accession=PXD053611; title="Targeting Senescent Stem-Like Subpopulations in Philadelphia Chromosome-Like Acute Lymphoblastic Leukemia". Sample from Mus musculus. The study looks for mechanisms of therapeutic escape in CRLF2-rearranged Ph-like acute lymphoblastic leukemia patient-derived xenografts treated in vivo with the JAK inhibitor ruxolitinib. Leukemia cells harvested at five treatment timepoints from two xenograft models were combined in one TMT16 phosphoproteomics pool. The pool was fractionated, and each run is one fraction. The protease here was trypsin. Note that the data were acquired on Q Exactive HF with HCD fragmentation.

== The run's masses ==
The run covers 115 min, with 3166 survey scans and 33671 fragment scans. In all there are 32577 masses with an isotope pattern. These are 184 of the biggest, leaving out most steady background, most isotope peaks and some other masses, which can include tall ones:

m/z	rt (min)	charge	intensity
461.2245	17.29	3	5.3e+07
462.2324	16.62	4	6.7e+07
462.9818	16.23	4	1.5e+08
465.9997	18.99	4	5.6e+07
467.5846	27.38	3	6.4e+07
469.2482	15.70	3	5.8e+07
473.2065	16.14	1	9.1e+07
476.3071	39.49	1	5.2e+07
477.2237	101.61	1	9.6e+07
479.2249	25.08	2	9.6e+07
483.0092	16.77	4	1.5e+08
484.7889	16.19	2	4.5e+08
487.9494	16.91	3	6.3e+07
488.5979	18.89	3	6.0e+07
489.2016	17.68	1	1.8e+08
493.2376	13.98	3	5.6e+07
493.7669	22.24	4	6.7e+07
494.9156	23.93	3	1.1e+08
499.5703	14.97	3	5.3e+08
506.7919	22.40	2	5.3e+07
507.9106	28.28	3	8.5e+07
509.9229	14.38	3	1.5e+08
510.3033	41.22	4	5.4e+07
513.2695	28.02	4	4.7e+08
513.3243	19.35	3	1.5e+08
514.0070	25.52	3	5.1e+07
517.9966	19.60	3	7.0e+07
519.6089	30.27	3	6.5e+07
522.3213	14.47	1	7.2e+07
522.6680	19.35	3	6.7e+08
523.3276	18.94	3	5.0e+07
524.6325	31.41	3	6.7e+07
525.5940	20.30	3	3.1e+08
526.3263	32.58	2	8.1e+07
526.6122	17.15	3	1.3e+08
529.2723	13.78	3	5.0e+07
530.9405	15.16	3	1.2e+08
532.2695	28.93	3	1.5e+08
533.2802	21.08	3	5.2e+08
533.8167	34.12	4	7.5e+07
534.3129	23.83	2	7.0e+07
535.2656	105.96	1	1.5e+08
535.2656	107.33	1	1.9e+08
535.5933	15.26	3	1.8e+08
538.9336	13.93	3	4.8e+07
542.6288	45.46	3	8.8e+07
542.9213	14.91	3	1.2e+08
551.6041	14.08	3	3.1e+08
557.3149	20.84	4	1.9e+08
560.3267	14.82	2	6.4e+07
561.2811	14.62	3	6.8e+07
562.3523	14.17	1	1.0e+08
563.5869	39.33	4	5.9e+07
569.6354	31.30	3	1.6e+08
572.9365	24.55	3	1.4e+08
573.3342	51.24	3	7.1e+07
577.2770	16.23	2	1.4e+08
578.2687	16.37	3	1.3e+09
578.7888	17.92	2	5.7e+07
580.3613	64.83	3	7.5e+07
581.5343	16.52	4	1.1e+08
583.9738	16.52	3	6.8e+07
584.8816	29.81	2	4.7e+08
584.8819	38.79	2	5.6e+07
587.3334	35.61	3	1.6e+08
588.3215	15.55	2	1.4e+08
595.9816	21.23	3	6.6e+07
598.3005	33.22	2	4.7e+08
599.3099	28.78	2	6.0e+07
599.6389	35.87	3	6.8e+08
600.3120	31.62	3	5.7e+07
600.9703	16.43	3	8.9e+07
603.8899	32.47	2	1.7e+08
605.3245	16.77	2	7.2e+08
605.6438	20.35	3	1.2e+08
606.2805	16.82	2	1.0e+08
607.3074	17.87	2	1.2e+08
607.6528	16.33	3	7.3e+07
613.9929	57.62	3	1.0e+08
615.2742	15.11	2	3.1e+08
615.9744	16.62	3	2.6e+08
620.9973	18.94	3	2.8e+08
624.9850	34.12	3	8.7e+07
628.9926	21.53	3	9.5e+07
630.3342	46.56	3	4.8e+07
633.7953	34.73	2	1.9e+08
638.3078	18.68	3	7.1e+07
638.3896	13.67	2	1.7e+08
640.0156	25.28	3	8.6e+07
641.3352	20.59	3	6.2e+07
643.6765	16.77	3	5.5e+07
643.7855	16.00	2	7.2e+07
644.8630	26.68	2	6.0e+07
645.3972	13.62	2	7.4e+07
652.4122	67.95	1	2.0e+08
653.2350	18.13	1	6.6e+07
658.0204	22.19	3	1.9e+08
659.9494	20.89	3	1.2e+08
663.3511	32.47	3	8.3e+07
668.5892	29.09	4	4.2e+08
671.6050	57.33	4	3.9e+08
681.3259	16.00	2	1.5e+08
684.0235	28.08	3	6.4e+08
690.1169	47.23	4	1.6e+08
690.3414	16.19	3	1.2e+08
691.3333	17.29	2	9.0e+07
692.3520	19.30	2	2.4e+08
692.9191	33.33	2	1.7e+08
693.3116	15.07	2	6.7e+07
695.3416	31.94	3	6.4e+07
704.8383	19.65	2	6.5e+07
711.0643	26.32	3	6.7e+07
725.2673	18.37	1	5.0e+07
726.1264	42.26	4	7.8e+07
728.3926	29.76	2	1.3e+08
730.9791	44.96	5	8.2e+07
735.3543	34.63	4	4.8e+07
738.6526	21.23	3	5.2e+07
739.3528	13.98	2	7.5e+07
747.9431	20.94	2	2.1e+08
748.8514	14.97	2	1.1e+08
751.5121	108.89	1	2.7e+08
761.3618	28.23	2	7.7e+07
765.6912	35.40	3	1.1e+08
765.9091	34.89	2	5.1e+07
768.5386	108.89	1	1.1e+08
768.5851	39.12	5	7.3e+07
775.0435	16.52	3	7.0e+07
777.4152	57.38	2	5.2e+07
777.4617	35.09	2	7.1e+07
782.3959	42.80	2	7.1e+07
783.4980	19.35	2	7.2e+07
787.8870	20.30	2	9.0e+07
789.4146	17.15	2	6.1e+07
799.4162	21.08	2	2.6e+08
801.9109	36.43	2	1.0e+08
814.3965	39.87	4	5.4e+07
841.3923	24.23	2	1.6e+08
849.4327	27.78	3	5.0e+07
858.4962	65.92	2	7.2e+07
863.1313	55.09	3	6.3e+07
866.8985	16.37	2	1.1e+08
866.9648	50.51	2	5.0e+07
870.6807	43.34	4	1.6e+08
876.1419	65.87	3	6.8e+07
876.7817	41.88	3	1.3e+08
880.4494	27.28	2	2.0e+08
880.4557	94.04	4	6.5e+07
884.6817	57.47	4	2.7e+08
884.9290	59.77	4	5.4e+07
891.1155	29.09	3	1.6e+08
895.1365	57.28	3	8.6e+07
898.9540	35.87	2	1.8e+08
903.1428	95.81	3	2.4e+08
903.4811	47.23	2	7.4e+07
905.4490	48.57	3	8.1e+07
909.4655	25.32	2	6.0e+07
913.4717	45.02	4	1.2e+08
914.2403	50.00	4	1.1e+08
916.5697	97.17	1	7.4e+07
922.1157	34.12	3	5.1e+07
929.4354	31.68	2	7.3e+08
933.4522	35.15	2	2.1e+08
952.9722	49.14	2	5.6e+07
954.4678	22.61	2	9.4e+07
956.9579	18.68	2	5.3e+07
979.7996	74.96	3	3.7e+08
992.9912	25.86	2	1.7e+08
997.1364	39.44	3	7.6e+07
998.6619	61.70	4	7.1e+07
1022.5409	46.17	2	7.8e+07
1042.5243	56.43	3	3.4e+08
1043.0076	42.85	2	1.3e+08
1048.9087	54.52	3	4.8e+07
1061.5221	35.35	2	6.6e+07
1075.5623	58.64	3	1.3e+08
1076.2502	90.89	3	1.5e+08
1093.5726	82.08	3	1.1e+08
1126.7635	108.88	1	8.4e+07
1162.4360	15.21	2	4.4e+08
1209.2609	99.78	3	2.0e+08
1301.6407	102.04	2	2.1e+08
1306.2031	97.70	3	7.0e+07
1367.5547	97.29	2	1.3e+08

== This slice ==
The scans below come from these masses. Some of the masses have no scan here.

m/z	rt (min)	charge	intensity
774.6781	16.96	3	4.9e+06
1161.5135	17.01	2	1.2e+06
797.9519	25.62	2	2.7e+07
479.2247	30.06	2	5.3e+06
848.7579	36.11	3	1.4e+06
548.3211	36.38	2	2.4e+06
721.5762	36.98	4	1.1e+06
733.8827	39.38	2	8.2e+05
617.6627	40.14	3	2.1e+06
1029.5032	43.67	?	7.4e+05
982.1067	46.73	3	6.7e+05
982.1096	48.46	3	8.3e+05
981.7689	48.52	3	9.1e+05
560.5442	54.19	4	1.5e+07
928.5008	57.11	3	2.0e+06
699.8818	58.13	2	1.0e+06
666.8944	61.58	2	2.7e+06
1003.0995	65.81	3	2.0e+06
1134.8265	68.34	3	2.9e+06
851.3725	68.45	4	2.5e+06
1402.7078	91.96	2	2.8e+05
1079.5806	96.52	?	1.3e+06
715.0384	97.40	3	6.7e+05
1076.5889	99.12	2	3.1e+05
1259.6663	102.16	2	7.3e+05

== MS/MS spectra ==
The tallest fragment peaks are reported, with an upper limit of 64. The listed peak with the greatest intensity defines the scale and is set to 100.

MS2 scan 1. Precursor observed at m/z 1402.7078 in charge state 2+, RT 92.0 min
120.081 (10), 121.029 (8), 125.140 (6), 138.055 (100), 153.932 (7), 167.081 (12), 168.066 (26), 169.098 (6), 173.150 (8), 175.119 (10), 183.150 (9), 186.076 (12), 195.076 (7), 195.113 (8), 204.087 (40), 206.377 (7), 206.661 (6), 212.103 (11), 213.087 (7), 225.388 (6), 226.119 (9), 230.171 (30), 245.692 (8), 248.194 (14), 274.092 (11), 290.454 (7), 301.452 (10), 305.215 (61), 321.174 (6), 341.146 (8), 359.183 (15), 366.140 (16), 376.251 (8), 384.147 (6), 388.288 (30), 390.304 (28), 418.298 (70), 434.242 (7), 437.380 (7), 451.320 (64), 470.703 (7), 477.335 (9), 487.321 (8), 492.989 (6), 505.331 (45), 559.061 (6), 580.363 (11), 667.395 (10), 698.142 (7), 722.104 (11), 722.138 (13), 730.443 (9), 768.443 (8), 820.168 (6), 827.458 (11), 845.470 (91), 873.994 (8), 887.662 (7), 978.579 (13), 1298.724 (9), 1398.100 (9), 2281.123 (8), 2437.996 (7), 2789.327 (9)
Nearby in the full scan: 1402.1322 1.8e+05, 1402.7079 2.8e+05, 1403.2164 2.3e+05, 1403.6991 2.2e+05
Interpreted peaks:
| m/z | ion |
|---|---|
| 451.320 | y1 +K(tmtpro) |
| 580.363 | y2 +E |
| 667.395 | y3 +S |
| 768.443 | y4 +T |
| 978.579 | y6 +PL |
| 418.298 | b1 +(tmtpro)-L |
| 505.331 | b2 +S |
| 730.443 | b4 +PQ |
| 845.470 | b5 +D |
| 487.321 | b2-H2O |
| 827.458 | b5-H2O |
| 390.304 | a1 |
| 477.335 | a2 |
| 341.146 | int PQD |
| 305.215 | intact tag |
Candidate: (tmtpro)-LSPQDPPLAS(ph)PATS(ph)PLTSEK(tmtpro) (medium, 75%) / (tmtpro)-LSPQDPPLAS(ph)PAT(ph)SPLTSEK(tmtpro) (very low, 10%) / (tmtpro)-LSPQDPPLASPAT(ph)S(ph)PLTSEK(tmtpro) (very low, 5%)
Same sequence; the site is what is uncertain.

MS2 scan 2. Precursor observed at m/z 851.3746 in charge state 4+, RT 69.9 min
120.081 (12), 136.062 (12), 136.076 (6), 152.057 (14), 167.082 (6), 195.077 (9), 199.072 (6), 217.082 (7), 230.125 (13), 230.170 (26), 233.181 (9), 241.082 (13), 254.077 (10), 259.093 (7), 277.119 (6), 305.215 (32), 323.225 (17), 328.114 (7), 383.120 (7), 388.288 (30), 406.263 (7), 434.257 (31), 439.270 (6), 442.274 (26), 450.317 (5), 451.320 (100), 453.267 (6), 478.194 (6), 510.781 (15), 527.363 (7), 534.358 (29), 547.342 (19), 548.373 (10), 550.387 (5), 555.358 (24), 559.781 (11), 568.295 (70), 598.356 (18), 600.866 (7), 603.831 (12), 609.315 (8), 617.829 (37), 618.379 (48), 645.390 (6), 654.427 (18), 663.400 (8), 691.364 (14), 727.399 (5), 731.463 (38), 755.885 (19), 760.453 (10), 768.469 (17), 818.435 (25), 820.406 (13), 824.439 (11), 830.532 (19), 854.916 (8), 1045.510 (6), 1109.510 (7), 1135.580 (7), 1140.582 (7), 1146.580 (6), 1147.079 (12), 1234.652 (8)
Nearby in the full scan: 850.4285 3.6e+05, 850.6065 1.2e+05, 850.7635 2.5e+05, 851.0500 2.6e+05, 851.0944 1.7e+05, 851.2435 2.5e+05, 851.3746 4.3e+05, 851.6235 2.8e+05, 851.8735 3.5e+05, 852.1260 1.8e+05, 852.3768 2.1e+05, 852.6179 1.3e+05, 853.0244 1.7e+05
Interpreted peaks:
| m/z | ion |
|---|---|
| 451.320 | y1 +K(tmtpro) |
| 598.356 | y2 +M(ox) |
| 727.399 | y3 +E |
| 442.274 | b1 +(tmtpro)-H |
| 555.358 | b2 +I |
| 654.427 | b3 +V |
| 768.469 | b4 +N |
| 453.267 | b5²⁺ +H |
| 510.781 | b6²⁺ +D |
| 1135.580 | b7 +D |
| 568.295 | b7²⁺ |
| 1234.652 | b8 +V |
| 617.829 | b8²⁺ |
| 691.364 | b9²⁺ +F |
| 755.885 | b10²⁺ +E |
| 820.406 | b11²⁺ +E |
| 534.358 | y2-CH4SO |
| 663.400 | y3-CH4SO |
| 559.781 | b7-NH3²⁺ |
| 609.315 | b8-NH3²⁺ |
| 854.916 | b12-H3PO4²⁺ |
| 527.363 | a2 |
| 241.082 | int EE-H2O |
| 259.093 | int EE |
| 277.119 | int FE |
| 120.081 | immonium F |
| 305.215 | intact tag |
Candidate: (tmtpro)-HIVNHDDVFEES(ph)EELS(ph)SDEEM(ox)K(tmtpro) (low, 45%) / (tmtpro)-HIVNHDDVFEES(ph)EELSS(ph)DEEM(ox)K(tmtpro) (low, 40%) / (tmtpro)-HIVNHDDVFEESEELS(ph)S(ph)DEEM(ox)K(tmtpro) (very low, 10%)
Same sequence; the site is what is uncertain.

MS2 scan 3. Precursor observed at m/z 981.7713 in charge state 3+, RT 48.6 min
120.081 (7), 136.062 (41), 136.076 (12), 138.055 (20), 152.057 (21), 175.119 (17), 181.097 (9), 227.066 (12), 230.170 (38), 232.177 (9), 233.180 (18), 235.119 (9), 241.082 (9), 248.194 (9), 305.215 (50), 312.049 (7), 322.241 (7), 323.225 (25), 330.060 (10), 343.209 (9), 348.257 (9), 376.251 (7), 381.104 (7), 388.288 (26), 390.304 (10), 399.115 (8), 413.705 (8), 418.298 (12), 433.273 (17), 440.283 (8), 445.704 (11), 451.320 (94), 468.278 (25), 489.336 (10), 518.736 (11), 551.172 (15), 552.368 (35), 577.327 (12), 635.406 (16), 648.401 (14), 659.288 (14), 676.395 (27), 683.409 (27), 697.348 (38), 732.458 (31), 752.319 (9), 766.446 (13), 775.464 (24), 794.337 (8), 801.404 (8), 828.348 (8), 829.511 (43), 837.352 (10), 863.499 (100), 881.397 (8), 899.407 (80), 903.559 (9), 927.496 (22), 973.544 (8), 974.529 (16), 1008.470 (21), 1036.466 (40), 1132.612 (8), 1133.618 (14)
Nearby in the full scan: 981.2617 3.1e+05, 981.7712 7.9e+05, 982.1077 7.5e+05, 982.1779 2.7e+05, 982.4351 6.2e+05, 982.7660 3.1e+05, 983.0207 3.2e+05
Interpreted peaks:
| m/z | ion |
|---|---|
| 451.320 | y1 +K(tmtpro) |
| 552.368 | y2 +T |
| 683.409 | y3 +M |
| 927.496 | y5 +PM(ox) |
| 468.278 | b1 +(tmtpro)-Y |
| 697.348 | b4 +GGD |
| 899.407 | b6 +SD |
| 1036.466 | b7 +H |
| 518.736 | b7²⁺ |
| 766.446 | y4-CH4SO |
| 863.499 | y5-CH4SO |
| 881.397 | b6-H2O |
| 659.288 | b10-H3PO4²⁺ |
| 752.319 | b12-H3PO4²⁺ |
| 440.283 | a1 |
| 1008.470 | a7 |
| 136.076 | immonium Y |
| 305.215 | intact tag |
Candidate: (tmtpro)-YGGDSDHPS(ph)DGETSVQPM(ox)MTK(tmtpro) (fairly high, 95%)

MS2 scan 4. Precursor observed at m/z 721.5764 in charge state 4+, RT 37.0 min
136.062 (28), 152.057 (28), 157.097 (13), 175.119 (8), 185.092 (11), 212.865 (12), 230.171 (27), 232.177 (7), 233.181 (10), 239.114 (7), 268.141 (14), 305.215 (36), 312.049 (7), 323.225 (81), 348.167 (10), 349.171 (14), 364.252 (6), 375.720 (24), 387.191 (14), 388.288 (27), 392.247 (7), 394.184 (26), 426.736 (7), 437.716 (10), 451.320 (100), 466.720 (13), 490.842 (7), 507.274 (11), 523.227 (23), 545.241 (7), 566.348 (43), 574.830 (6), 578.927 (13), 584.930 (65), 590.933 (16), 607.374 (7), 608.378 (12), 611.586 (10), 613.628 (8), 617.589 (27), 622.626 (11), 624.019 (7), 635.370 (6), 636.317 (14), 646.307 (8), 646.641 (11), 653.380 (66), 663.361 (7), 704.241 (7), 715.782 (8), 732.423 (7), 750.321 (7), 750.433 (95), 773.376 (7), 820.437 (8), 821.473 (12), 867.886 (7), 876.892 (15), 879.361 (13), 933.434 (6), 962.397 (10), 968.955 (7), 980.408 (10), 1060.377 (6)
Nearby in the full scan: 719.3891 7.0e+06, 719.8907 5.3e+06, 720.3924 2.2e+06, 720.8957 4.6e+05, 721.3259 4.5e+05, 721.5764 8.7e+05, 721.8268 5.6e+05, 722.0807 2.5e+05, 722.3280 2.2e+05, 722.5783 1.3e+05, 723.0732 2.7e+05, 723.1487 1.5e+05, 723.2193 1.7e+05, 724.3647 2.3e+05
Interpreted peaks: none made
Candidate: unknown

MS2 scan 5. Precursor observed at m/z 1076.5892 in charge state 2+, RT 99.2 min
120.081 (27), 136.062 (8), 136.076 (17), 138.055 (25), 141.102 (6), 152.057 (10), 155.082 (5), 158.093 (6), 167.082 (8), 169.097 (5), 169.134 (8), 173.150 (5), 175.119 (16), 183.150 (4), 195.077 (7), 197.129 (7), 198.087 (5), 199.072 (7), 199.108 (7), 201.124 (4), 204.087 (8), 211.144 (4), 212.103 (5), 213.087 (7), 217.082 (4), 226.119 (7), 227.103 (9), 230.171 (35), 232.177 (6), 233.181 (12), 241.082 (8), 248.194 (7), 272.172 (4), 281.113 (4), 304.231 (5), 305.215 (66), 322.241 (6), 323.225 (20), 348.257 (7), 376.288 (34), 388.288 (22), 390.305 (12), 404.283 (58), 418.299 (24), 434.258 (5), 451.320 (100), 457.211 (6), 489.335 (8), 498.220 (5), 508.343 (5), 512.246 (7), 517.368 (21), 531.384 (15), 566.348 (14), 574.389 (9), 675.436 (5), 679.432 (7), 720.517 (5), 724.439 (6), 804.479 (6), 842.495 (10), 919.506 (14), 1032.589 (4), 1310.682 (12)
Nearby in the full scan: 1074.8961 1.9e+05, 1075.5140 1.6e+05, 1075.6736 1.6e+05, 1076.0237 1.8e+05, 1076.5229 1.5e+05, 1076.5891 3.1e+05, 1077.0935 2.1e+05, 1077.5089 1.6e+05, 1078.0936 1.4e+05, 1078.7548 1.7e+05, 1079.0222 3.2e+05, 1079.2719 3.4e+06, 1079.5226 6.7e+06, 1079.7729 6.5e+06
Interpreted peaks:
| m/z | ion |
|---|---|
| 451.320 | y1 +K(tmtpro) |
| 566.348 | y2 +D |
| 679.432 | y3 +I |
| 842.495 | y4 +Y |
| 404.283 | b1 +(tmtpro)-V |
| 517.368 | b2 +L |
| 574.389 | b3 +G |
| 675.436 | b4 +T |
| 804.479 | b5 +E |
| 919.506 | b6 +D |
| 1032.589 | b7 +L |
| 1310.682 | b9 +YD |
| 376.288 | a1 |
| 136.076 | immonium Y |
| 305.215 | intact tag |
Candidate: (tmtpro)-VLGTEDLYDYIDK(tmtpro) (high, 99%)

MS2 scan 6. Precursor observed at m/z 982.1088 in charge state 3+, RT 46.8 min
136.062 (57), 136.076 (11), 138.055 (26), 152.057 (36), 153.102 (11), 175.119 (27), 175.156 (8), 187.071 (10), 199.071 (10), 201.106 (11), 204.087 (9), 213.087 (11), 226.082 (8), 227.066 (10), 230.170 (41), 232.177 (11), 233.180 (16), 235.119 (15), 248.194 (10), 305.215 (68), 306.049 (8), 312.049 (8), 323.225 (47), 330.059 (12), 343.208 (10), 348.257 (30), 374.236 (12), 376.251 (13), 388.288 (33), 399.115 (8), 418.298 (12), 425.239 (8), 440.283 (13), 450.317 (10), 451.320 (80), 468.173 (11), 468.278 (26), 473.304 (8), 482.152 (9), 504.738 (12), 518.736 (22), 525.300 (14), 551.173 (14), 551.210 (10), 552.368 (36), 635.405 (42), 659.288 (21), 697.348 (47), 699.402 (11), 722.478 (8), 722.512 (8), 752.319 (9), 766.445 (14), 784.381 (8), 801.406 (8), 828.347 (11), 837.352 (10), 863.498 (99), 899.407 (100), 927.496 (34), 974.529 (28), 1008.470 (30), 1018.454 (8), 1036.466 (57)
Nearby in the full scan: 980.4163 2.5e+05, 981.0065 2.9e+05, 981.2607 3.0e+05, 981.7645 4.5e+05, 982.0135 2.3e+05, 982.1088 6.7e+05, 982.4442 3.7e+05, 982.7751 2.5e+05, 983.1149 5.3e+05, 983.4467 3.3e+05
Interpreted peaks:
| m/z | ion |
|---|---|
| 451.320 | y1 +K(tmtpro) |
| 552.368 | y2 +T |
| 699.402 | y3 +M(ox) |
| 927.496 | y5 +PM |
| 468.278 | b1 +(tmtpro)-Y |
| 525.300 | b2 +G |
| 697.348 | b4 +GD |
| 784.381 | b5 +S |
| 899.407 | b6 +D |
| 1036.466 | b7 +H |
| 518.736 | b7²⁺ |
| 635.405 | y3-CH4SO |
| 766.445 | y4-CH4SO |
| 863.498 | y5-CH4SO |
| 1018.454 | b7-H2O |
| 659.288 | b10-H3PO4²⁺ |
| 752.319 | b12-H3PO4²⁺ |
| 440.283 | a1 |
| 1008.470 | a7 |
| 136.076 | immonium Y |
| 305.215 | intact tag |
Candidate: (tmtpro)-YGGDSDHPS(ph)DGETSVQPMM(ox)TK(tmtpro) as its M+1 isotope (fairly high, 90%) / (tmtpro)-YGGDSDHPS(ph)DGETSVQPM(ox)MTK(tmtpro) as its M+1 isotope (very low, 5%)
Same sequence; the site is what is uncertain.

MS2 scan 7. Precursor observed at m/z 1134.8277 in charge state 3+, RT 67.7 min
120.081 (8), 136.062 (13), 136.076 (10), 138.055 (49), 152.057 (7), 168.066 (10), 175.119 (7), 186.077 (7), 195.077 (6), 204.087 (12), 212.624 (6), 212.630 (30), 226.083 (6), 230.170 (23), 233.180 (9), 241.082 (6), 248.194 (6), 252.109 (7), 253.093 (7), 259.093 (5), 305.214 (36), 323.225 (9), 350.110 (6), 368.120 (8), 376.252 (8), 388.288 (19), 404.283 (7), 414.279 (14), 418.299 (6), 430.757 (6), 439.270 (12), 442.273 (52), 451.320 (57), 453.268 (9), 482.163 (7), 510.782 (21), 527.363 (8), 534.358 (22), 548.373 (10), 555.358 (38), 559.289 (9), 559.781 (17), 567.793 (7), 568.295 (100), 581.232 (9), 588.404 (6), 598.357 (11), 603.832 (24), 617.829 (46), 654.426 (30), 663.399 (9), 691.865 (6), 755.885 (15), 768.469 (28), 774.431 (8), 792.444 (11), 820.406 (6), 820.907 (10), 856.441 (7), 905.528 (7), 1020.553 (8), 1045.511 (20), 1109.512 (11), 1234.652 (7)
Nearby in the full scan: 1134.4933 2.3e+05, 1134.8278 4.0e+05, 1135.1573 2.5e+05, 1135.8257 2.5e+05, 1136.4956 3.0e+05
Interpreted peaks:
| m/z | ion |
|---|---|
| 451.320 | y1 +K(tmtpro) |
| 598.357 | y2 +M(ox) |
| 856.441 | y4 +EE |
| 442.273 | b1 +(tmtpro)-H |
| 555.358 | b2 +I |
| 654.426 | b3 +V |
| 768.469 | b4 +N |
| 905.528 | b5 +H |
| 453.268 | b5²⁺ |
| 1020.553 | b6 +D |
| 510.782 | b6²⁺ |
| 568.295 | b7²⁺ +D |
| 1234.652 | b8 +V |
| 617.829 | b8²⁺ |
| 755.885 | b10²⁺ +FE |
| 820.406 | b11²⁺ +E |
| 534.358 | y2-CH4SO |
| 663.399 | y3-CH4SO |
| 792.444 | y4-CH4SO |
| 559.289 | b7-H2O²⁺ |
| 559.781 | b7-NH3²⁺ |
| 414.279 | a1 |
| 527.363 | a2 |
| 241.082 | int EE-H2O |
| 252.109 | int NH |
| 253.093 | int HD |
| 259.093 | int EE |
| 368.120 | int HDD |
| 482.163 | int NHDD |
| 120.081 | immonium F |
| 305.214 | intact tag |
| 820.907 | b11²⁺+i |
Candidate: (tmtpro)-HIVNHDDVFEESEELS(ph)S(ph)DEEM(ox)K(tmtpro) (low, 55%) / (tmtpro)-HIVNHDDVFEES(ph)EELS(ph)SDEEM(ox)K(tmtpro) (very low, 25%) / (tmtpro)-HIVNHDDVFEES(ph)EELSS(ph)DEEM(ox)K(tmtpro) (very low, 20%)
Same sequence; the site is what is uncertain.

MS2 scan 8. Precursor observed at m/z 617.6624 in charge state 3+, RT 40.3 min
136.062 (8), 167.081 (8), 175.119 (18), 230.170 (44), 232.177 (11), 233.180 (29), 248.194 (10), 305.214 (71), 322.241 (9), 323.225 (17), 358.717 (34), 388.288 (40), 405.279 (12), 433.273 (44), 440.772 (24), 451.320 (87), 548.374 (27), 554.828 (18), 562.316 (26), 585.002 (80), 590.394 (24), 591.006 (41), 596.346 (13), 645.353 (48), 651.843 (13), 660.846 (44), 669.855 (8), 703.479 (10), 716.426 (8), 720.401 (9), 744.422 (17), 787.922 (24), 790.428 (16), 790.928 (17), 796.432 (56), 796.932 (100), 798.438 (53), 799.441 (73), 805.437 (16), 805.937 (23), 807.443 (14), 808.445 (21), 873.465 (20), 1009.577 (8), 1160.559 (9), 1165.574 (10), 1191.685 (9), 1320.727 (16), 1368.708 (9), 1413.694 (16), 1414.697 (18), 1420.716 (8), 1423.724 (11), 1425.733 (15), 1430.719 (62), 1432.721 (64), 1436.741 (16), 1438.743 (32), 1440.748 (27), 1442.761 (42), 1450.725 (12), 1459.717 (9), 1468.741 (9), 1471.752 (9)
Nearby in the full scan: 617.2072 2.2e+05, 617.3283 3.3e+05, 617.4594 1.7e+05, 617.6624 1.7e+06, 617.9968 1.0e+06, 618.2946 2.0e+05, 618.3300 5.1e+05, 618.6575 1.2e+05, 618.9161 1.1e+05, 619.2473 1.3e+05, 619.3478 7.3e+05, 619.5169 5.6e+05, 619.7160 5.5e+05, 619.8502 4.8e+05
Interpreted peaks:
| m/z | ion |
|---|---|
| 451.320 | y1 +K(tmtpro) |
| 440.772 | y4²⁺ +C(cam)LR |
| 1009.577 | y5 +E |
| 554.828 | y6²⁺ +V |
| 433.273 | b1 +(tmtpro)-Q |
| 562.316 | b2 +E |
| 590.394 | y2-NH3 |
| 703.479 | y3-NH3 |
| 1191.685 | y7-H3PO4 |
| 596.346 | y7-H3PO4²⁺ |
| 1320.727 | y8-H3PO4 |
| 645.353 | b3-H3PO4 |
| 744.422 | b4-H3PO4 |
| 873.465 | b5-H3PO4 |
| 651.843 | b8-H3PO4²⁺ |
| 405.279 | a1 |
| 585.002 | p-H3PO4³⁺ |
| 305.214 | intact tag |
Candidate: (tmtpro)-QET(ph)VEC(cam)LRK(tmtpro) (high, 99%)

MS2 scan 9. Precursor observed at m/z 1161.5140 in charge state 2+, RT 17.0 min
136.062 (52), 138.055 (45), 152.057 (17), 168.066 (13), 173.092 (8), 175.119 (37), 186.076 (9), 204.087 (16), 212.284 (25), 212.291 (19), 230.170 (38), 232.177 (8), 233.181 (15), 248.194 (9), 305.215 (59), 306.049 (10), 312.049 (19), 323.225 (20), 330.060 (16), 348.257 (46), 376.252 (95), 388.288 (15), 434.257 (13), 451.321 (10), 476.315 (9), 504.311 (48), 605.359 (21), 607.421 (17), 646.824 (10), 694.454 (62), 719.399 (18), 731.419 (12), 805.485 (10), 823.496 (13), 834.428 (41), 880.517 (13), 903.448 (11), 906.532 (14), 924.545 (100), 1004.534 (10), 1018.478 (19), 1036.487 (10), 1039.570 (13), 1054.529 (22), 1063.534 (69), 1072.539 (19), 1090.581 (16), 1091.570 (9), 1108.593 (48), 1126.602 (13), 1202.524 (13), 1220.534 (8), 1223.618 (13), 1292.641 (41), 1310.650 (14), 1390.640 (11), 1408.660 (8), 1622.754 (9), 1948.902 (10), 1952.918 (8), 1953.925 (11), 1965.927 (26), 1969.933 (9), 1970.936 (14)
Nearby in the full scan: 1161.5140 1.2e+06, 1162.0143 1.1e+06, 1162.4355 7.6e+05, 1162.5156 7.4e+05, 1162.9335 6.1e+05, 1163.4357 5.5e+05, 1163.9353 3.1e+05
Interpreted peaks:
| m/z | ion |
|---|---|
| 175.119 | y1 +R |
| 607.421 | y2 +K(tmtpro) |
| 694.454 | y3 +S |
| 823.496 | y4 +E |
| 924.545 | y5 +T |
| 1039.570 | y6 +D |
| 376.252 | b1 +(tmtpro)-A |
| 504.311 | b2 +Q |
| 605.359 | b3 +T |
| 719.399 | b4 +N |
| 834.428 | b5 +D |
| 805.485 | y4-H2O |
| 906.532 | y5-H2O |
| 1108.593 | y7-H3PO4 |
| 1223.618 | y8-H3PO4 |
| 903.448 | b6-H3PO4 |
| 1018.478 | b7-H3PO4 |
| 348.257 | a1 |
| 476.315 | a2 |
| 305.215 | intact tag |
Candidate: (tmtpro)-AQTNDS(ph)DS(ph)DTESK(tmtpro)R (fairly high, 90%) / (tmtpro)-AQTNDS(ph)DSDT(ph)ESK(tmtpro)R (very low, 10%)
Same sequence; the site is what is uncertain.

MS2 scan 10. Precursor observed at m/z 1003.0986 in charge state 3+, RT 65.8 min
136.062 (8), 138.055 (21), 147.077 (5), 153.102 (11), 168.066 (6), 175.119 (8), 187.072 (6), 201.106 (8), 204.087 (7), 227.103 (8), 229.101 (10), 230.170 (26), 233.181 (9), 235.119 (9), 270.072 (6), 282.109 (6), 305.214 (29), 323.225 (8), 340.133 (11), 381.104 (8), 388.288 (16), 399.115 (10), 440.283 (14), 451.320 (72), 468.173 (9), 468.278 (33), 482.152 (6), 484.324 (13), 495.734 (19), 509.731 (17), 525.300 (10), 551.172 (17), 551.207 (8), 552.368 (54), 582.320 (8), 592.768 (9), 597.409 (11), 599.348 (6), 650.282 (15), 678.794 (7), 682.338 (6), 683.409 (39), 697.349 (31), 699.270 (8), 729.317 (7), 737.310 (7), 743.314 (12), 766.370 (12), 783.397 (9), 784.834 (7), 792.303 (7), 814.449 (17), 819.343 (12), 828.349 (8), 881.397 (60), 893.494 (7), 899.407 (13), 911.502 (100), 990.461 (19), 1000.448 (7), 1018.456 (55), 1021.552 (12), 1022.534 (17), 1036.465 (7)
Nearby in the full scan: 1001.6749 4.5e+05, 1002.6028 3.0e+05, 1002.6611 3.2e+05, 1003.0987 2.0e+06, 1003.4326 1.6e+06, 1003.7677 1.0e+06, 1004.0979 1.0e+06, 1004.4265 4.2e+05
Relative to scan 3, the neutral mass is about 63.98 Da heavier. Shared peaks include that scan's b1, b4, y1, y2 and y3.
Interpreted peaks:
| m/z | ion |
|---|---|
| 451.320 | y1 +K(tmtpro) |
| 552.368 | y2 +T |
| 683.409 | y3 +M |
| 814.449 | y4 +M |
| 911.502 | y5 +P |
| 468.278 | b1 +(tmtpro)-Y |
| 525.300 | b2 +G |
| 582.320 | b3 +G |
| 697.349 | b4 +D |
| 893.494 | y5-H2O |
| 1021.552 | y6-H2O |
| 1022.534 | y6-NH3 |
| 766.370 | b5-H3PO4 |
| 881.397 | b6-H3PO4 |
| 1018.456 | b7-H3PO4 |
| 509.731 | b7-H3PO4²⁺ |
| 699.270 | b10-H3PO4²⁺ |
| 792.303 | b12-H3PO4²⁺ |
| 440.283 | a1 |
| 187.072 | int GE |
| 201.106 | int PM-CO |
| 229.101 | int PM |
| 235.119 | int HP |
| 305.214 | intact tag |
Candidate: (tmtpro)-YGGDS(ph)DHPS(ph)DGETSVQPMMTK(tmtpro) (fairly high, 95%)

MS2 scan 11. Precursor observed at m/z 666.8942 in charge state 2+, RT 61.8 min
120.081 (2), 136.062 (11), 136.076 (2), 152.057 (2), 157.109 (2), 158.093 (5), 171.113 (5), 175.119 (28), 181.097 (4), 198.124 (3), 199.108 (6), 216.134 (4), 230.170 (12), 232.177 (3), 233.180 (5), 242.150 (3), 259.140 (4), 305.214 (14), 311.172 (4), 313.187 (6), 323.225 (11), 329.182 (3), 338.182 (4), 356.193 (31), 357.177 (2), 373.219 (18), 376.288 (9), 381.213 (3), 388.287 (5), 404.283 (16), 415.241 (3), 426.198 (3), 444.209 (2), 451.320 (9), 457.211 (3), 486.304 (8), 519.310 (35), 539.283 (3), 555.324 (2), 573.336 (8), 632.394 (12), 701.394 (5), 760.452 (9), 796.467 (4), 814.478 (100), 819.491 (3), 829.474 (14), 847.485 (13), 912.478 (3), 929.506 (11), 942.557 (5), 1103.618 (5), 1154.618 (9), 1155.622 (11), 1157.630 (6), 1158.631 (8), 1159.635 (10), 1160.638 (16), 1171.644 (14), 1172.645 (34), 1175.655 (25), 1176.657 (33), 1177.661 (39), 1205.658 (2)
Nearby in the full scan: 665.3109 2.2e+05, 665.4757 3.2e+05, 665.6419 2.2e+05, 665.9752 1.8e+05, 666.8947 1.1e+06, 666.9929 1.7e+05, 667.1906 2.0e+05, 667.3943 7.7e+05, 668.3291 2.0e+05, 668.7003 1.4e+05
Interpreted peaks:
| m/z | ion |
|---|---|
| 175.119 | y1 +R |
| 373.219 | y3 +PT |
| 486.304 | y4 +L |
| 573.336 | y5 +S |
| 701.394 | y6 +Q |
| 814.478 | y7 +L |
| 929.506 | y8 +D |
| 404.283 | b1 +(tmtpro)-V |
| 519.310 | b2 +D |
| 632.394 | b3 +L |
| 760.452 | b4 +Q |
| 847.485 | b5 +S |
| 157.109 | y1-H2O |
| 158.093 | y1-NH3 |
| 259.140 | y2-NH3 |
| 356.193 | y3-NH3 |
| 555.324 | y5-H2O |
| 796.467 | y7-H2O |
| 912.478 | y8-NH3 |
| 829.474 | b5-H2O |
| 942.557 | b6-H2O |
| 376.288 | a1 |
| 819.491 | a5 |
| 171.113 | int PT-CO |
| 181.097 | int PT-H2O |
| 199.108 | int PT |
| 242.150 | int LQ |
| 311.172 | int LQS-H2O |
| 329.182 | int LQS |
| 357.177 | int DLQ |
| 444.209 | int DLQS |
| 305.214 | intact tag |
Candidate: (tmtpro)-VDLQSLPTR (high, 99%)

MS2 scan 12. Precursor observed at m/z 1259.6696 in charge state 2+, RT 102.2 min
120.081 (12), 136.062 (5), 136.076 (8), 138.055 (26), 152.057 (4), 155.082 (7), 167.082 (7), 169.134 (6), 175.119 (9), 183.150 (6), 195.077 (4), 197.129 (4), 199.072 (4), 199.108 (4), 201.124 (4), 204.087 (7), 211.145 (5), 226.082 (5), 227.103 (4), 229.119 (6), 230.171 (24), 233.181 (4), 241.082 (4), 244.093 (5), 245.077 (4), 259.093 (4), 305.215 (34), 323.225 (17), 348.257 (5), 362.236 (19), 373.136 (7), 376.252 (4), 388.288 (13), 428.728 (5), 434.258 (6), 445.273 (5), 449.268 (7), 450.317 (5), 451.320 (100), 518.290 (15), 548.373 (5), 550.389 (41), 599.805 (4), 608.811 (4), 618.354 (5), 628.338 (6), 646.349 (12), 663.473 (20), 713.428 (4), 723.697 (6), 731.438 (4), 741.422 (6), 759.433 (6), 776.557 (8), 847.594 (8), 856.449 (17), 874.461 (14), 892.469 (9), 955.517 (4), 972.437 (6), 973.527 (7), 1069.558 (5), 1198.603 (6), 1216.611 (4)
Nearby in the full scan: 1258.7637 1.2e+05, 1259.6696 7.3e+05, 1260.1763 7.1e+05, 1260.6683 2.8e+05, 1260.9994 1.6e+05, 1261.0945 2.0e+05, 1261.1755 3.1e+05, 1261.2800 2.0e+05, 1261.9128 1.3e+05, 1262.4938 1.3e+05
Interpreted peaks:
| m/z | ion |
|---|---|
| 451.320 | y1 +K(tmtpro) |
| 550.389 | y2 +V |
| 663.473 | y3 +I |
| 776.557 | y4 +L |
| 847.594 | y5 +A |
| 362.236 | b1 +(tmtpro)-G |
| 449.268 | b2 +S |
| 972.437 | b6 |
| 518.290 | b3-H3PO4 |
| 646.349 | b4-H3PO4 |
| 759.433 | b5-H3PO4 |
| 874.461 | b6-H3PO4 |
| 973.527 | b7-H3PO4 |
| 1216.611 | b9-H3PO4 |
| 201.124 | int LD-CO |
| 226.082 | int NE-H2O |
| 229.119 | int LD |
| 241.082 | int EE-H2O |
| 244.093 | int NE |
| 259.093 | int EE |
| 373.136 | int NEE |
| 305.215 | intact tag |
Candidate: (tmtpro)-GSS(ph)QLDVNEEVEALIVK(tmtpro) (high, 98%)

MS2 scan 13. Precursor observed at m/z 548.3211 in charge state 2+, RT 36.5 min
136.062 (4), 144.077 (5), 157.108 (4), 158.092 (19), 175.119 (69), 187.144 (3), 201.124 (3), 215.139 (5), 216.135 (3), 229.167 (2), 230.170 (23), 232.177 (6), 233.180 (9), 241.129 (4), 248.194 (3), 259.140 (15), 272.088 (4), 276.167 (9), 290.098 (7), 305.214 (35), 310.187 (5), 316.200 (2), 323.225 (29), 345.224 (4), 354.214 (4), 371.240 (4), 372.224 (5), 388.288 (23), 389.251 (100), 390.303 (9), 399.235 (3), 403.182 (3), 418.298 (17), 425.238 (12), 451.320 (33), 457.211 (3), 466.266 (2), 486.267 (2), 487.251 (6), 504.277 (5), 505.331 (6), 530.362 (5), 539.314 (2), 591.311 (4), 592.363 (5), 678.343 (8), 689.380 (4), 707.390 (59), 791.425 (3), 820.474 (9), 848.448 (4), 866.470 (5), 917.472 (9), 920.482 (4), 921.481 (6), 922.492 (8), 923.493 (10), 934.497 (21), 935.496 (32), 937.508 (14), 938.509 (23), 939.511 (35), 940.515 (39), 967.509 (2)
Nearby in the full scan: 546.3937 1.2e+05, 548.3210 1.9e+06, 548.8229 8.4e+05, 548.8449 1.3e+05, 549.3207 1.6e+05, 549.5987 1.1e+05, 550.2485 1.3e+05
Interpreted peaks:
| m/z | ion |
|---|---|
| 175.119 | y1 +R |
| 276.167 | y2 +T |
| 389.251 | y3 +L |
| 504.277 | y4 +D |
| 591.311 | y5 +S |
| 678.343 | y6 +S |
| 418.298 | b1 +(tmtpro)-L |
| 505.331 | b2 +S |
| 592.363 | b3 +S |
| 707.390 | b4 +D |
| 820.474 | b5 +L |
| 157.108 | y1-H2O |
| 158.092 | y1-NH3 |
| 259.140 | y2-NH3 |
| 371.240 | y3-H2O |
| 372.224 | y3-NH3 |
| 486.267 | y4-H2O |
| 487.251 | y4-NH3 |
| 689.380 | b4-H2O |
| 390.303 | a1 |
| 539.314 | p-H2O²⁺ |
| 187.144 | int LT-CO |
| 215.139 | int LT |
| 272.088 | int SSD-H2O |
| 290.098 | int SSD |
| 403.182 | int SSDL |
| 305.214 | intact tag |
Candidate: (tmtpro)-LSSDLTR (high, 99%)

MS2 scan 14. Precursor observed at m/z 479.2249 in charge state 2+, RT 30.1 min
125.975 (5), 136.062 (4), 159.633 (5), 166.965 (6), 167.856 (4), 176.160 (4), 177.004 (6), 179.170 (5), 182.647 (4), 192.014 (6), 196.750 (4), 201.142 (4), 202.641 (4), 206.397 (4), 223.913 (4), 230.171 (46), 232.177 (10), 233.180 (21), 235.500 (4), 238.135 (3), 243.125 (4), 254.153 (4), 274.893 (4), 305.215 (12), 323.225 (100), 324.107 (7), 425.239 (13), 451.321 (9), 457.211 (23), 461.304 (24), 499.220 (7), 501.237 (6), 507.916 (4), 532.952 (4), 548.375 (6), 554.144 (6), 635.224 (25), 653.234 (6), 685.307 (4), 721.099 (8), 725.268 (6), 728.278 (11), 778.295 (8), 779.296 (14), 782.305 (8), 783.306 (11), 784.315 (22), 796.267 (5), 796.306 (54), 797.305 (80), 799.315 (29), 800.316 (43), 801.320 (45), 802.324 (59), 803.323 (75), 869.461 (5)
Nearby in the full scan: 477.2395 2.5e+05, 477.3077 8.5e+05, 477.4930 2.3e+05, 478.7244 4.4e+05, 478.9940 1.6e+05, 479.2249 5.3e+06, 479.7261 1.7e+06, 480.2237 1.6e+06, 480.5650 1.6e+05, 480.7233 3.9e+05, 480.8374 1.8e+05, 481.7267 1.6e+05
Interpreted peaks: none made
Candidate: no reliable match

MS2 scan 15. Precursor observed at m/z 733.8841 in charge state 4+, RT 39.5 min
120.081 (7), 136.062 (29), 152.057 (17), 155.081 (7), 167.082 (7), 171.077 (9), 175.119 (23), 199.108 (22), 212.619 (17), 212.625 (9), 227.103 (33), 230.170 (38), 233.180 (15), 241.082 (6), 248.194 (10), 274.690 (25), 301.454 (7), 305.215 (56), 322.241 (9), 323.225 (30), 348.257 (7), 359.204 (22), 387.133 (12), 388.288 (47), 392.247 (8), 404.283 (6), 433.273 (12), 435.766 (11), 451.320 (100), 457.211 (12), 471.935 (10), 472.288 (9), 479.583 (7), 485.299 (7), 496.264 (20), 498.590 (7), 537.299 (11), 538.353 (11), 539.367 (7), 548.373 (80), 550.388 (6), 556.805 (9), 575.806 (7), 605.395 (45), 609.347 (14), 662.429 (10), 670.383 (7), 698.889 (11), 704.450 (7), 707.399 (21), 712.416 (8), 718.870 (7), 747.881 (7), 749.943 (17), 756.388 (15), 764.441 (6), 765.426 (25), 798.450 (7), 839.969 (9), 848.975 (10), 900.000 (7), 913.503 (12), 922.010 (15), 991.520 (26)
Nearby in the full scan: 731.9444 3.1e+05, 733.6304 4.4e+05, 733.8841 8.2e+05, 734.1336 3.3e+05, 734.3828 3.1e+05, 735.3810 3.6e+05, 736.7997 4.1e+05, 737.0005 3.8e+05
Interpreted peaks:
| m/z | ion |
|---|---|
| 451.320 | y1 +K(tmtpro) |
| 548.373 | y2 +P |
| 274.690 | y2²⁺ |
| 605.395 | y3 +G |
| 765.426 | y4 +C(cam) |
| 991.520 | y6 +PE |
| 496.264 | y6²⁺ |
| 392.247 | b1 +(tmtpro)-S |
| 704.450 | b3 +RR |
| 756.388 | b11²⁺ |
| 435.766 | b5-H3PO4²⁺ |
| 485.299 | b6-H3PO4²⁺ |
| 575.806 | b7-H2O²⁺ |
| 718.870 | b10-H2O²⁺ |
| 707.399 | b11-H3PO4²⁺ |
| 747.881 | b11-NH3²⁺ |
| 922.010 | b15-H3PO4²⁺ |
| 387.133 | int PEC(cam) |
| 305.215 | intact tag |
Candidate: (tmtpro)-SRRPS(ph)VTQGTGLSTQPEC(cam)GPK(tmtpro) as its M+1 isotope (fairly high, 90%)

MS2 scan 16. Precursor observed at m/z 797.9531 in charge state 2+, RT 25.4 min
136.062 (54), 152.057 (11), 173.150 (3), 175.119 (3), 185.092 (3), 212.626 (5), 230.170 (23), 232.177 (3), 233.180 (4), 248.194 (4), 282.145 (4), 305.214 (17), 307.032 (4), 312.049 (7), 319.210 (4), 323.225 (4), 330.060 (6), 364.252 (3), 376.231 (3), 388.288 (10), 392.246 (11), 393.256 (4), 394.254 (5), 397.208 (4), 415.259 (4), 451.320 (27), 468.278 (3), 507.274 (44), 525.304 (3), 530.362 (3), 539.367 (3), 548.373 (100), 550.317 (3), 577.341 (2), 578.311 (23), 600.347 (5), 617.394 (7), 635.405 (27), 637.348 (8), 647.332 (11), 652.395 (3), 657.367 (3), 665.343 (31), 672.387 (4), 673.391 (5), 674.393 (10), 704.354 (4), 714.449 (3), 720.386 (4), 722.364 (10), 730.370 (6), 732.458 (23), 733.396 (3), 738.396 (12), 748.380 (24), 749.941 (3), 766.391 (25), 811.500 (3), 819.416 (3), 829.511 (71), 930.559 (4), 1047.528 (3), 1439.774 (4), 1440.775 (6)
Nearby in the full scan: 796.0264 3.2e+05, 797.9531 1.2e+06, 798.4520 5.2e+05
Interpreted peaks:
| m/z | ion |
|---|---|
| 451.320 | y1 +K(tmtpro) |
| 548.373 | y2 +P |
| 635.405 | y3 +S |
| 732.458 | y4 +P |
| 829.511 | y5 +P |
| 415.259 | y5²⁺ |
| 930.559 | y6 +T |
| 392.246 | b1 +(tmtpro)-S |
| 507.274 | b2 +D |
| 578.311 | b3 +A |
| 665.343 | b4 +S |
| 766.391 | b5 +T |
| 1047.528 | b8 +PPS |
| 530.362 | y2-H2O |
| 617.394 | y3-H2O |
| 714.449 | y4-H2O |
| 811.500 | y5-H2O |
| 647.332 | b4-H2O |
| 748.380 | b5-H2O |
| 364.252 | a1 |
| 550.317 | a3 |
| 637.348 | a4 |
| 738.396 | a5 |
| 185.092 | int PS |
| 282.145 | int PPS |
| 305.214 | intact tag |
Candidate: (tmtpro)-SDASTPPSPK(tmtpro) (high, 99%)

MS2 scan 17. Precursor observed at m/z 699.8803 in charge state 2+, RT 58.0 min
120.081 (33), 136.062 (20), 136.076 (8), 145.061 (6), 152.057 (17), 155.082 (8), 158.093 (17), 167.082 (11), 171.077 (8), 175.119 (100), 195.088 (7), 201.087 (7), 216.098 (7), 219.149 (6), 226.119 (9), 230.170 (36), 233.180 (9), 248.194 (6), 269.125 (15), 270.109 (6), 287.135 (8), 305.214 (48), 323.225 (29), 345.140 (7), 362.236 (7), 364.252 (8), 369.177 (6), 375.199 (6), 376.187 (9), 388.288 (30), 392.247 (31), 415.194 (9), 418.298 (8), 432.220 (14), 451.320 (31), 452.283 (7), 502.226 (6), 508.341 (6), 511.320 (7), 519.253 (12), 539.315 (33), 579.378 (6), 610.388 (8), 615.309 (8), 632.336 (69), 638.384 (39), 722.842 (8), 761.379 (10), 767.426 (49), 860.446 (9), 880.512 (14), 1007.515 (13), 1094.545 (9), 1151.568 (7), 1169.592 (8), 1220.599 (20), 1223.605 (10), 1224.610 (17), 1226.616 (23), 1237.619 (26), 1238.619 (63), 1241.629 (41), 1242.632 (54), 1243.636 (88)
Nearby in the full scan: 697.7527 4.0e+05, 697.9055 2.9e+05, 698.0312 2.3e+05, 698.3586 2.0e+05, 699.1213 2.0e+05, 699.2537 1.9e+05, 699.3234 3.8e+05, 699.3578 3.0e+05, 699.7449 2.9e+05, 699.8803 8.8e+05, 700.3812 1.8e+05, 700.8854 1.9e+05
Interpreted peaks:
| m/z | ion |
|---|---|
| 175.119 | y1 +R |
| 375.199 | y3 +AE |
| 432.220 | y4 +G |
| 519.253 | y5 +S |
| 632.336 | y6 +L |
| 761.379 | y7 +E |
| 860.446 | y8 +V |
| 1007.515 | y9 +F |
| 392.247 | b1 +(tmtpro)-S |
| 539.315 | b2 +F |
| 638.384 | b3 +V |
| 767.426 | b4 +E |
| 880.512 | b5 +L |
| 158.093 | y1-NH3 |
| 287.135 | y2-NH3 |
| 415.194 | y4-NH3 |
| 502.226 | y5-NH3 |
| 615.309 | y6-NH3 |
| 364.252 | a1 |
| 511.320 | a2 |
| 610.388 | a3 |
| 216.098 | int SGA |
| 345.140 | int SGAE |
| 376.187 | int FVE |
| 120.081 | immonium F |
| 305.214 | intact tag |
Candidate: (tmtpro)-SFVELSGAER (high, 99%)

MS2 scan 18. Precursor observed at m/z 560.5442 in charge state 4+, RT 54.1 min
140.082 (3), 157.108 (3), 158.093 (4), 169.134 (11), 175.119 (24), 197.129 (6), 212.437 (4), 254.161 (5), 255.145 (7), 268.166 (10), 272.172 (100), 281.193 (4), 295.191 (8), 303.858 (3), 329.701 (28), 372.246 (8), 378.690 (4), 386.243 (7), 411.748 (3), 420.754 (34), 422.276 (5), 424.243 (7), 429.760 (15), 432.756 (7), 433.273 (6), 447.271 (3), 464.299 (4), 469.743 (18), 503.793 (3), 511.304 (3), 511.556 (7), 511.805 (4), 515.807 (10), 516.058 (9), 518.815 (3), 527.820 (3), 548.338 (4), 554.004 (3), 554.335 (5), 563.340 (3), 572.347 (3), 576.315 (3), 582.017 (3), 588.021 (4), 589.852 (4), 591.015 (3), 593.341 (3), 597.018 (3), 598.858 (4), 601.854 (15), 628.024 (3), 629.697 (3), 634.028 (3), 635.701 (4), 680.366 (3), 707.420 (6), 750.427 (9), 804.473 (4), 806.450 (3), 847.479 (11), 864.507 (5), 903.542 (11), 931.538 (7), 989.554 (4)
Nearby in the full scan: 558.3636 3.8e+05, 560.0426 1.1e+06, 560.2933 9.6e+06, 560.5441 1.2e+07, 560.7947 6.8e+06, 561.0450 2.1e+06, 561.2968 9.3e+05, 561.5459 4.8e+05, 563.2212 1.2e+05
Interpreted peaks: none made
Candidate: unassigned

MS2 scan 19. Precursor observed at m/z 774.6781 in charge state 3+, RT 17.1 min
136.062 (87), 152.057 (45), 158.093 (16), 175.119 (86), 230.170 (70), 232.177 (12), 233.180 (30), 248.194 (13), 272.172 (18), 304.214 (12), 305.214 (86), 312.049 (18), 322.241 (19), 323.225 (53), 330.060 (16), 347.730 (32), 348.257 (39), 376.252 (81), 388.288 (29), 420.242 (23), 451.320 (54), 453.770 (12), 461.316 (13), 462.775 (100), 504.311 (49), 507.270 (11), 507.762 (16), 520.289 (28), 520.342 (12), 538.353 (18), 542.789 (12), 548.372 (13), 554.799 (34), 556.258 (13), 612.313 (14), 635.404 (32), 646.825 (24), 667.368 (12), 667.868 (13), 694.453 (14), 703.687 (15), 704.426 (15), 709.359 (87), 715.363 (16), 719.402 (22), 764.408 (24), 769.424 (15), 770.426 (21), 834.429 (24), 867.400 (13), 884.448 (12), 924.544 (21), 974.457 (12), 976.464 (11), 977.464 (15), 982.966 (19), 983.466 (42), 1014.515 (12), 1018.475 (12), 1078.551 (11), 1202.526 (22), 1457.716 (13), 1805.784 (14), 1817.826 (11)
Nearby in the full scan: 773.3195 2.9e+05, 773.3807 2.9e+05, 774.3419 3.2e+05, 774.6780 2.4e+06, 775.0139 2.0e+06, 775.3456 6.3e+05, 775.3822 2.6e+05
The same neutral mass as scan 9, at another charge and at about the same time. Shared peaks include that scan's b1, b2, b4, b5, y1, y3 and y5.
Interpreted peaks:
| m/z | ion |
|---|---|
| 175.119 | y1 +R |
| 304.214 | y2²⁺ +K(tmtpro) |
| 694.453 | y3 +S |
| 347.730 | y3²⁺ |
| 924.544 | y5 +TE |
| 462.775 | y5²⁺ |
| 520.289 | y6²⁺ +D |
| 376.252 | b1 +(tmtpro)-A |
| 504.311 | b2 +Q |
| 719.402 | b4 +TN |
| 834.429 | b5 +D |
| 158.093 | y1-NH3 |
| 453.770 | y5-H2O²⁺ |
| 554.799 | y7-H3PO4²⁺ |
| 612.313 | y8-H3PO4²⁺ |
| 1018.475 | b7-H3PO4 |
| 348.257 | a1 |
| 305.214 | intact tag |
Candidate: (tmtpro)-AQTNDS(ph)DS(ph)DTESK(tmtpro)R (high, 99%)

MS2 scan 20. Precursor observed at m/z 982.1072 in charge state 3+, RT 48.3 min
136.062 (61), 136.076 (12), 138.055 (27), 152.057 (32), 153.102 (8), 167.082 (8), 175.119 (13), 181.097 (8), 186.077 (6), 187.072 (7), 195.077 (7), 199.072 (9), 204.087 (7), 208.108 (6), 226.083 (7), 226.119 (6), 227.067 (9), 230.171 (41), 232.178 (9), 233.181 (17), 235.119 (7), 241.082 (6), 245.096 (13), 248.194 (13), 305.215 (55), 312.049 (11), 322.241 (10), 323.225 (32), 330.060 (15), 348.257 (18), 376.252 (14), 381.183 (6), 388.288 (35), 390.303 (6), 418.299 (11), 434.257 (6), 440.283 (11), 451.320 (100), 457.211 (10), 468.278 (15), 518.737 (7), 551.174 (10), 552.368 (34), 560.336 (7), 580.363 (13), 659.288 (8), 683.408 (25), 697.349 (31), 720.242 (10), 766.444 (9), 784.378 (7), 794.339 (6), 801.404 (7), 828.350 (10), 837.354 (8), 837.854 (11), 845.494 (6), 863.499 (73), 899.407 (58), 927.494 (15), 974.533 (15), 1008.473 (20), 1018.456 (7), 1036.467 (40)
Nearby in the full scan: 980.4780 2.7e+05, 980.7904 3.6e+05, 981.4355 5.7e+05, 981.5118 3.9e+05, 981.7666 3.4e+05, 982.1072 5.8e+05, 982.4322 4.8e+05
Interpreted peaks:
| m/z | ion |
|---|---|
| 451.320 | y1 +K(tmtpro) |
| 552.368 | y2 +T |
| 683.408 | y3 +M |
| 927.494 | y5 +PM(ox) |
| 468.278 | b1 +(tmtpro)-Y |
| 697.349 | b4 +GGD |
| 784.378 | b5 +S |
| 899.407 | b6 +D |
| 1036.467 | b7 +H |
| 518.737 | b7²⁺ |
| 766.444 | y4-CH4SO |
| 863.499 | y5-CH4SO |
| 1018.456 | b7-H2O |
| 659.288 | b10-H3PO4²⁺ |
| 440.283 | a1 |
| 1008.473 | a7 |
| 136.076 | immonium Y |
| 305.215 | intact tag |
Candidate: (tmtpro)-YGGDSDHPS(ph)DGETSVQPM(ox)MTK(tmtpro) as its M+1 isotope (medium, 75%) / (tmtpro)-YGGDSDHPSDGETS(ph)VQPM(ox)MTK(tmtpro) as its M+1 isotope (very low, 10%) / (tmtpro)-YGGDSDHPS(ph)DGETSVQP(ox)MMTK(tmtpro) as its M+1 isotope (very low, 5%) / (tmtpro)-YGGDSDHPSDGET(ph)SVQPM(ox)MTK(tmtpro) as its M+1 isotope (very low, 5%)
Same sequence; the site is what is uncertain.

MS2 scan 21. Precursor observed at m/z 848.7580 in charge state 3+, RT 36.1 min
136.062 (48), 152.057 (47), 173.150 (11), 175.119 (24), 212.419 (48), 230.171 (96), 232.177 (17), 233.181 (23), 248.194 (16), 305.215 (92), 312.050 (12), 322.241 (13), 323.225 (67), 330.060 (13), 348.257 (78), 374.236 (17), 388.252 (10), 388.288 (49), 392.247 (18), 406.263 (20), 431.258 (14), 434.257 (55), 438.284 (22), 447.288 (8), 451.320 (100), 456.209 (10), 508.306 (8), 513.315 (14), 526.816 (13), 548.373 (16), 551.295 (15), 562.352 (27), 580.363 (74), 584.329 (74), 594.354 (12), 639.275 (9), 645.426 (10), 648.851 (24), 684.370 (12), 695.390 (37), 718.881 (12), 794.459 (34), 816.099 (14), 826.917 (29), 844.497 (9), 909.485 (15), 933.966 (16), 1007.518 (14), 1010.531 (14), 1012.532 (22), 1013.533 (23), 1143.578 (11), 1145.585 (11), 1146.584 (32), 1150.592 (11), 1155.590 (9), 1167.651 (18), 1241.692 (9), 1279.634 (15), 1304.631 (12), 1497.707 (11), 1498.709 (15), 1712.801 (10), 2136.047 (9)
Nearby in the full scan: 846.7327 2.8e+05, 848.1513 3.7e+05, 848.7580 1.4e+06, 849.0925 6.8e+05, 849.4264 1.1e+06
Interpreted peaks:
| m/z | ion |
|---|---|
| 451.320 | y1 +K(tmtpro) |
| 580.363 | y2 +E |
| 695.390 | y3 +D |
| 794.459 | y4 +V |
| 909.485 | y5 +D |
| 1010.531 | y6 +T |
| 434.257 | b1 +(tmtpro)-E |
| 526.816 | b4²⁺ +GK(tmtpro)E |
| 1167.651 | b5 +D |
| 584.329 | b5²⁺ |
| 648.851 | b6²⁺ +E |
| 684.370 | b7²⁺ +A |
| 562.352 | y2-H2O |
| 1150.592 | y8-H3PO4 |
| 1279.634 | y9-H3PO4 |
| 718.881 | b8-H3PO4²⁺ |
| 826.917 | b10-H3PO4²⁺ |
| 933.966 | b12-H3PO4²⁺ |
| 406.263 | a1 |
| 816.099 | p-H3PO4³⁺ |
| 305.215 | intact tag |
Candidate: (tmtpro)-EGK(tmtpro)EDEAS(ph)TDVDEK(tmtpro) (high, 99%)

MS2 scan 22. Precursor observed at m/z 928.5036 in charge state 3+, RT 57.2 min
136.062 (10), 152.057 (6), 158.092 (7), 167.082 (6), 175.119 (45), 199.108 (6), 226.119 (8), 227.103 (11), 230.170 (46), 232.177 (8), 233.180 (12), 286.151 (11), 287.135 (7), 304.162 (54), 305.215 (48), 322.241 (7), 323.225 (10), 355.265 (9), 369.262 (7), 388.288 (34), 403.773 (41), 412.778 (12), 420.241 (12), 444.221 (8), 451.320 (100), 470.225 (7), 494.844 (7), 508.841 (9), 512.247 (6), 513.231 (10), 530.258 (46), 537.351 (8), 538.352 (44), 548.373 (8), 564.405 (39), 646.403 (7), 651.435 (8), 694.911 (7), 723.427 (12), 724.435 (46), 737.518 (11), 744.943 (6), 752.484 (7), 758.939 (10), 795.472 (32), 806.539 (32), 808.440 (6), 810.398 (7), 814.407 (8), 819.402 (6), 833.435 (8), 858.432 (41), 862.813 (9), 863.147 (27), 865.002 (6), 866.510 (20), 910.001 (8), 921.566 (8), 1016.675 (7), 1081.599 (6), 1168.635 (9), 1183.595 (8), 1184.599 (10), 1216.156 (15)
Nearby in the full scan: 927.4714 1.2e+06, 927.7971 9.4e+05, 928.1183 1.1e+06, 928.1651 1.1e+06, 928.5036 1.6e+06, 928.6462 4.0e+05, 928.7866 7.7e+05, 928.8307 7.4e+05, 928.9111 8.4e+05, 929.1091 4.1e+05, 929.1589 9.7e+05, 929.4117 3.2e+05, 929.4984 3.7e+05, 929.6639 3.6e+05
Interpreted peaks:
| m/z | ion |
|---|---|
| 451.320 | y1 +K(tmtpro) |
| 564.405 | y2 +L |
| 724.435 | y3 +C(cam) |
| 795.472 | y4 +A |
| 866.510 | y5 +A |
| 1081.599 | y7 +SQ |
| 1168.635 | y8 +S |
| 737.518 | b1 +(tmtpro)-K(tmtpro) |
| 369.262 | b1²⁺ |
| 806.539 | b2-H3PO4 |
| 403.773 | b2-H3PO4²⁺ |
| 1016.675 | b4-H3PO4 |
| 508.841 | b4-H3PO4²⁺ |
| 537.351 | b5-H3PO4²⁺ |
| 694.911 | b10-H3PO4²⁺ |
| 723.427 | b11-H3PO4²⁺ |
| 758.939 | b12-H3PO4²⁺ |
| 910.001 | b15-H3PO4²⁺ |
| 287.135 | int SQA |
| 305.215 | intact tag |
Candidate: (tmtpro)-K(tmtpro)S(ph)PLGGGGGSGASSQAAC(cam)LK(tmtpro) as its M+1 isotope (fairly high, 90%)

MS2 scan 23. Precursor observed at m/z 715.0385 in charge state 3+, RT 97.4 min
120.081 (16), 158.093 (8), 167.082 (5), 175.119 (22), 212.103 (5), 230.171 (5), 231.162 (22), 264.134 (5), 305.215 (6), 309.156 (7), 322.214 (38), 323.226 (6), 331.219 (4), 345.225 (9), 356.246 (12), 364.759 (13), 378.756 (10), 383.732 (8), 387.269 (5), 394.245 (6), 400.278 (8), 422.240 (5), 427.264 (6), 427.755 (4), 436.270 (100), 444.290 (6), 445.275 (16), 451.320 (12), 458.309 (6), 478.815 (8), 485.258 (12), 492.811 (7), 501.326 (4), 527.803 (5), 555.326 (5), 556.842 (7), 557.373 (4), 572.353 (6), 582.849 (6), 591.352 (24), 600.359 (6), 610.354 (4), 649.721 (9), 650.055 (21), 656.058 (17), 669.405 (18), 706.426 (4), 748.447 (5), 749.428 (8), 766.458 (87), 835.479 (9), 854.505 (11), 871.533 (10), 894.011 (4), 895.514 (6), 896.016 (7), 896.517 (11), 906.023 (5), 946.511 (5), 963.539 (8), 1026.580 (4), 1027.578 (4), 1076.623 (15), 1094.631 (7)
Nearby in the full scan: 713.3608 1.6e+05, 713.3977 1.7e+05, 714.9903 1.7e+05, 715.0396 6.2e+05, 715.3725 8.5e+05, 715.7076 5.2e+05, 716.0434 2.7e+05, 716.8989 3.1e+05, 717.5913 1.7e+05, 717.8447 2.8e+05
Interpreted peaks:
| m/z | ion |
|---|---|
| 175.119 | y1 +R |
| 345.225 | y3 +GL |
| 458.309 | y4 +I |
| 572.353 | y5 +N |
| 669.405 | y6 +P |
| 766.458 | y7 +P |
| 383.732 | y7²⁺ |
| 231.162 | b1²⁺ +(tmtpro)-R |
| 485.258 | b5²⁺ |
| 158.093 | y1-NH3 |
| 555.326 | y5-NH3 |
| 749.428 | y7-NH3 |
| 835.479 | y8-H3PO4 |
| 963.539 | y9-H3PO4 |
| 1076.623 | y10-H3PO4 |
| 557.373 | b2-NH3 |
| 322.214 | b3-H3PO4²⁺ |
| 378.756 | b4-H3PO4²⁺ |
| 871.533 | b5-H3PO4 |
| 436.270 | b5-H3PO4²⁺ |
| 492.811 | b6-H3PO4²⁺ |
| 556.842 | b7-H3PO4²⁺ |
| 212.103 | int PN |
| 309.156 | int PPN |
| 422.240 | int PPNI |
| 305.215 | intact tag |
Candidate: (tmtpro)-RLS(ph)LDIQS(ph)PPNIGLR (high, 99%)

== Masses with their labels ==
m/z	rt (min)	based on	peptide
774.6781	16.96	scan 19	(tmtpro)-AQTNDS(ph)DS(ph)DTESK(tmtpro)R
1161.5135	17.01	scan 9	(tmtpro)-AQTNDS(ph)DS(ph)DTESK(tmtpro)R (site uncertain)
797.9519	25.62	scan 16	(tmtpro)-SDASTPPSPK(tmtpro)
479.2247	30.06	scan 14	unassigned
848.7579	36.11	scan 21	(tmtpro)-EGK(tmtpro)EDEAS(ph)TDVDEK(tmtpro)
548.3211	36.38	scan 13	(tmtpro)-LSSDLTR
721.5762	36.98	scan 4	unassigned
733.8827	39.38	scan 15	(tmtpro)-SRRPS(ph)VTQGTGLSTQPEC(cam)GPK(tmtpro) as its M+1 isotope
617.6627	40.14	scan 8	(tmtpro)-QET(ph)VEC(cam)LRK(tmtpro)
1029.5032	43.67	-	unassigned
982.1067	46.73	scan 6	(tmtpro)-YGGDSDHPS(ph)DGETSVQPMM(ox)TK(tmtpro) as its M+1 isotope (site uncertain)
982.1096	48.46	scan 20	(tmtpro)-YGGDSDHPS(ph)DGETSVQPM(ox)MTK(tmtpro) as its M+1 isotope (site uncertain)
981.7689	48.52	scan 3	(tmtpro)-YGGDSDHPS(ph)DGETSVQPM(ox)MTK(tmtpro)
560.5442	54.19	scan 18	unassigned
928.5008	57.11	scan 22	(tmtpro)-K(tmtpro)S(ph)PLGGGGGSGASSQAAC(cam)LK(tmtpro) as its M+1 isotope
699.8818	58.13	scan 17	(tmtpro)-SFVELSGAER
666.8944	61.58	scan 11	(tmtpro)-VDLQSLPTR
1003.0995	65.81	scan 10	(tmtpro)-YGGDS(ph)DHPS(ph)DGETSVQPMMTK(tmtpro)
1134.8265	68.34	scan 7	(tmtpro)-HIVNHDDVFEESEELS(ph)S(ph)DEEM(ox)K(tmtpro) (site uncertain)
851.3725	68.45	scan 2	(tmtpro)-HIVNHDDVFEES(ph)EELS(ph)SDEEM(ox)K(tmtpro) (site uncertain)
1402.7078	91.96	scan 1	(tmtpro)-LSPQDPPLAS(ph)PATS(ph)PLTSEK(tmtpro) (site uncertain)
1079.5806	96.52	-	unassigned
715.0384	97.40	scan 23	(tmtpro)-RLS(ph)LDIQS(ph)PPNIGLR
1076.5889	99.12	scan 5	(tmtpro)-VLGTEDLYDYIDK(tmtpro)
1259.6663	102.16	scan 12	(tmtpro)-GSS(ph)QLDVNEEVEALIVK(tmtpro)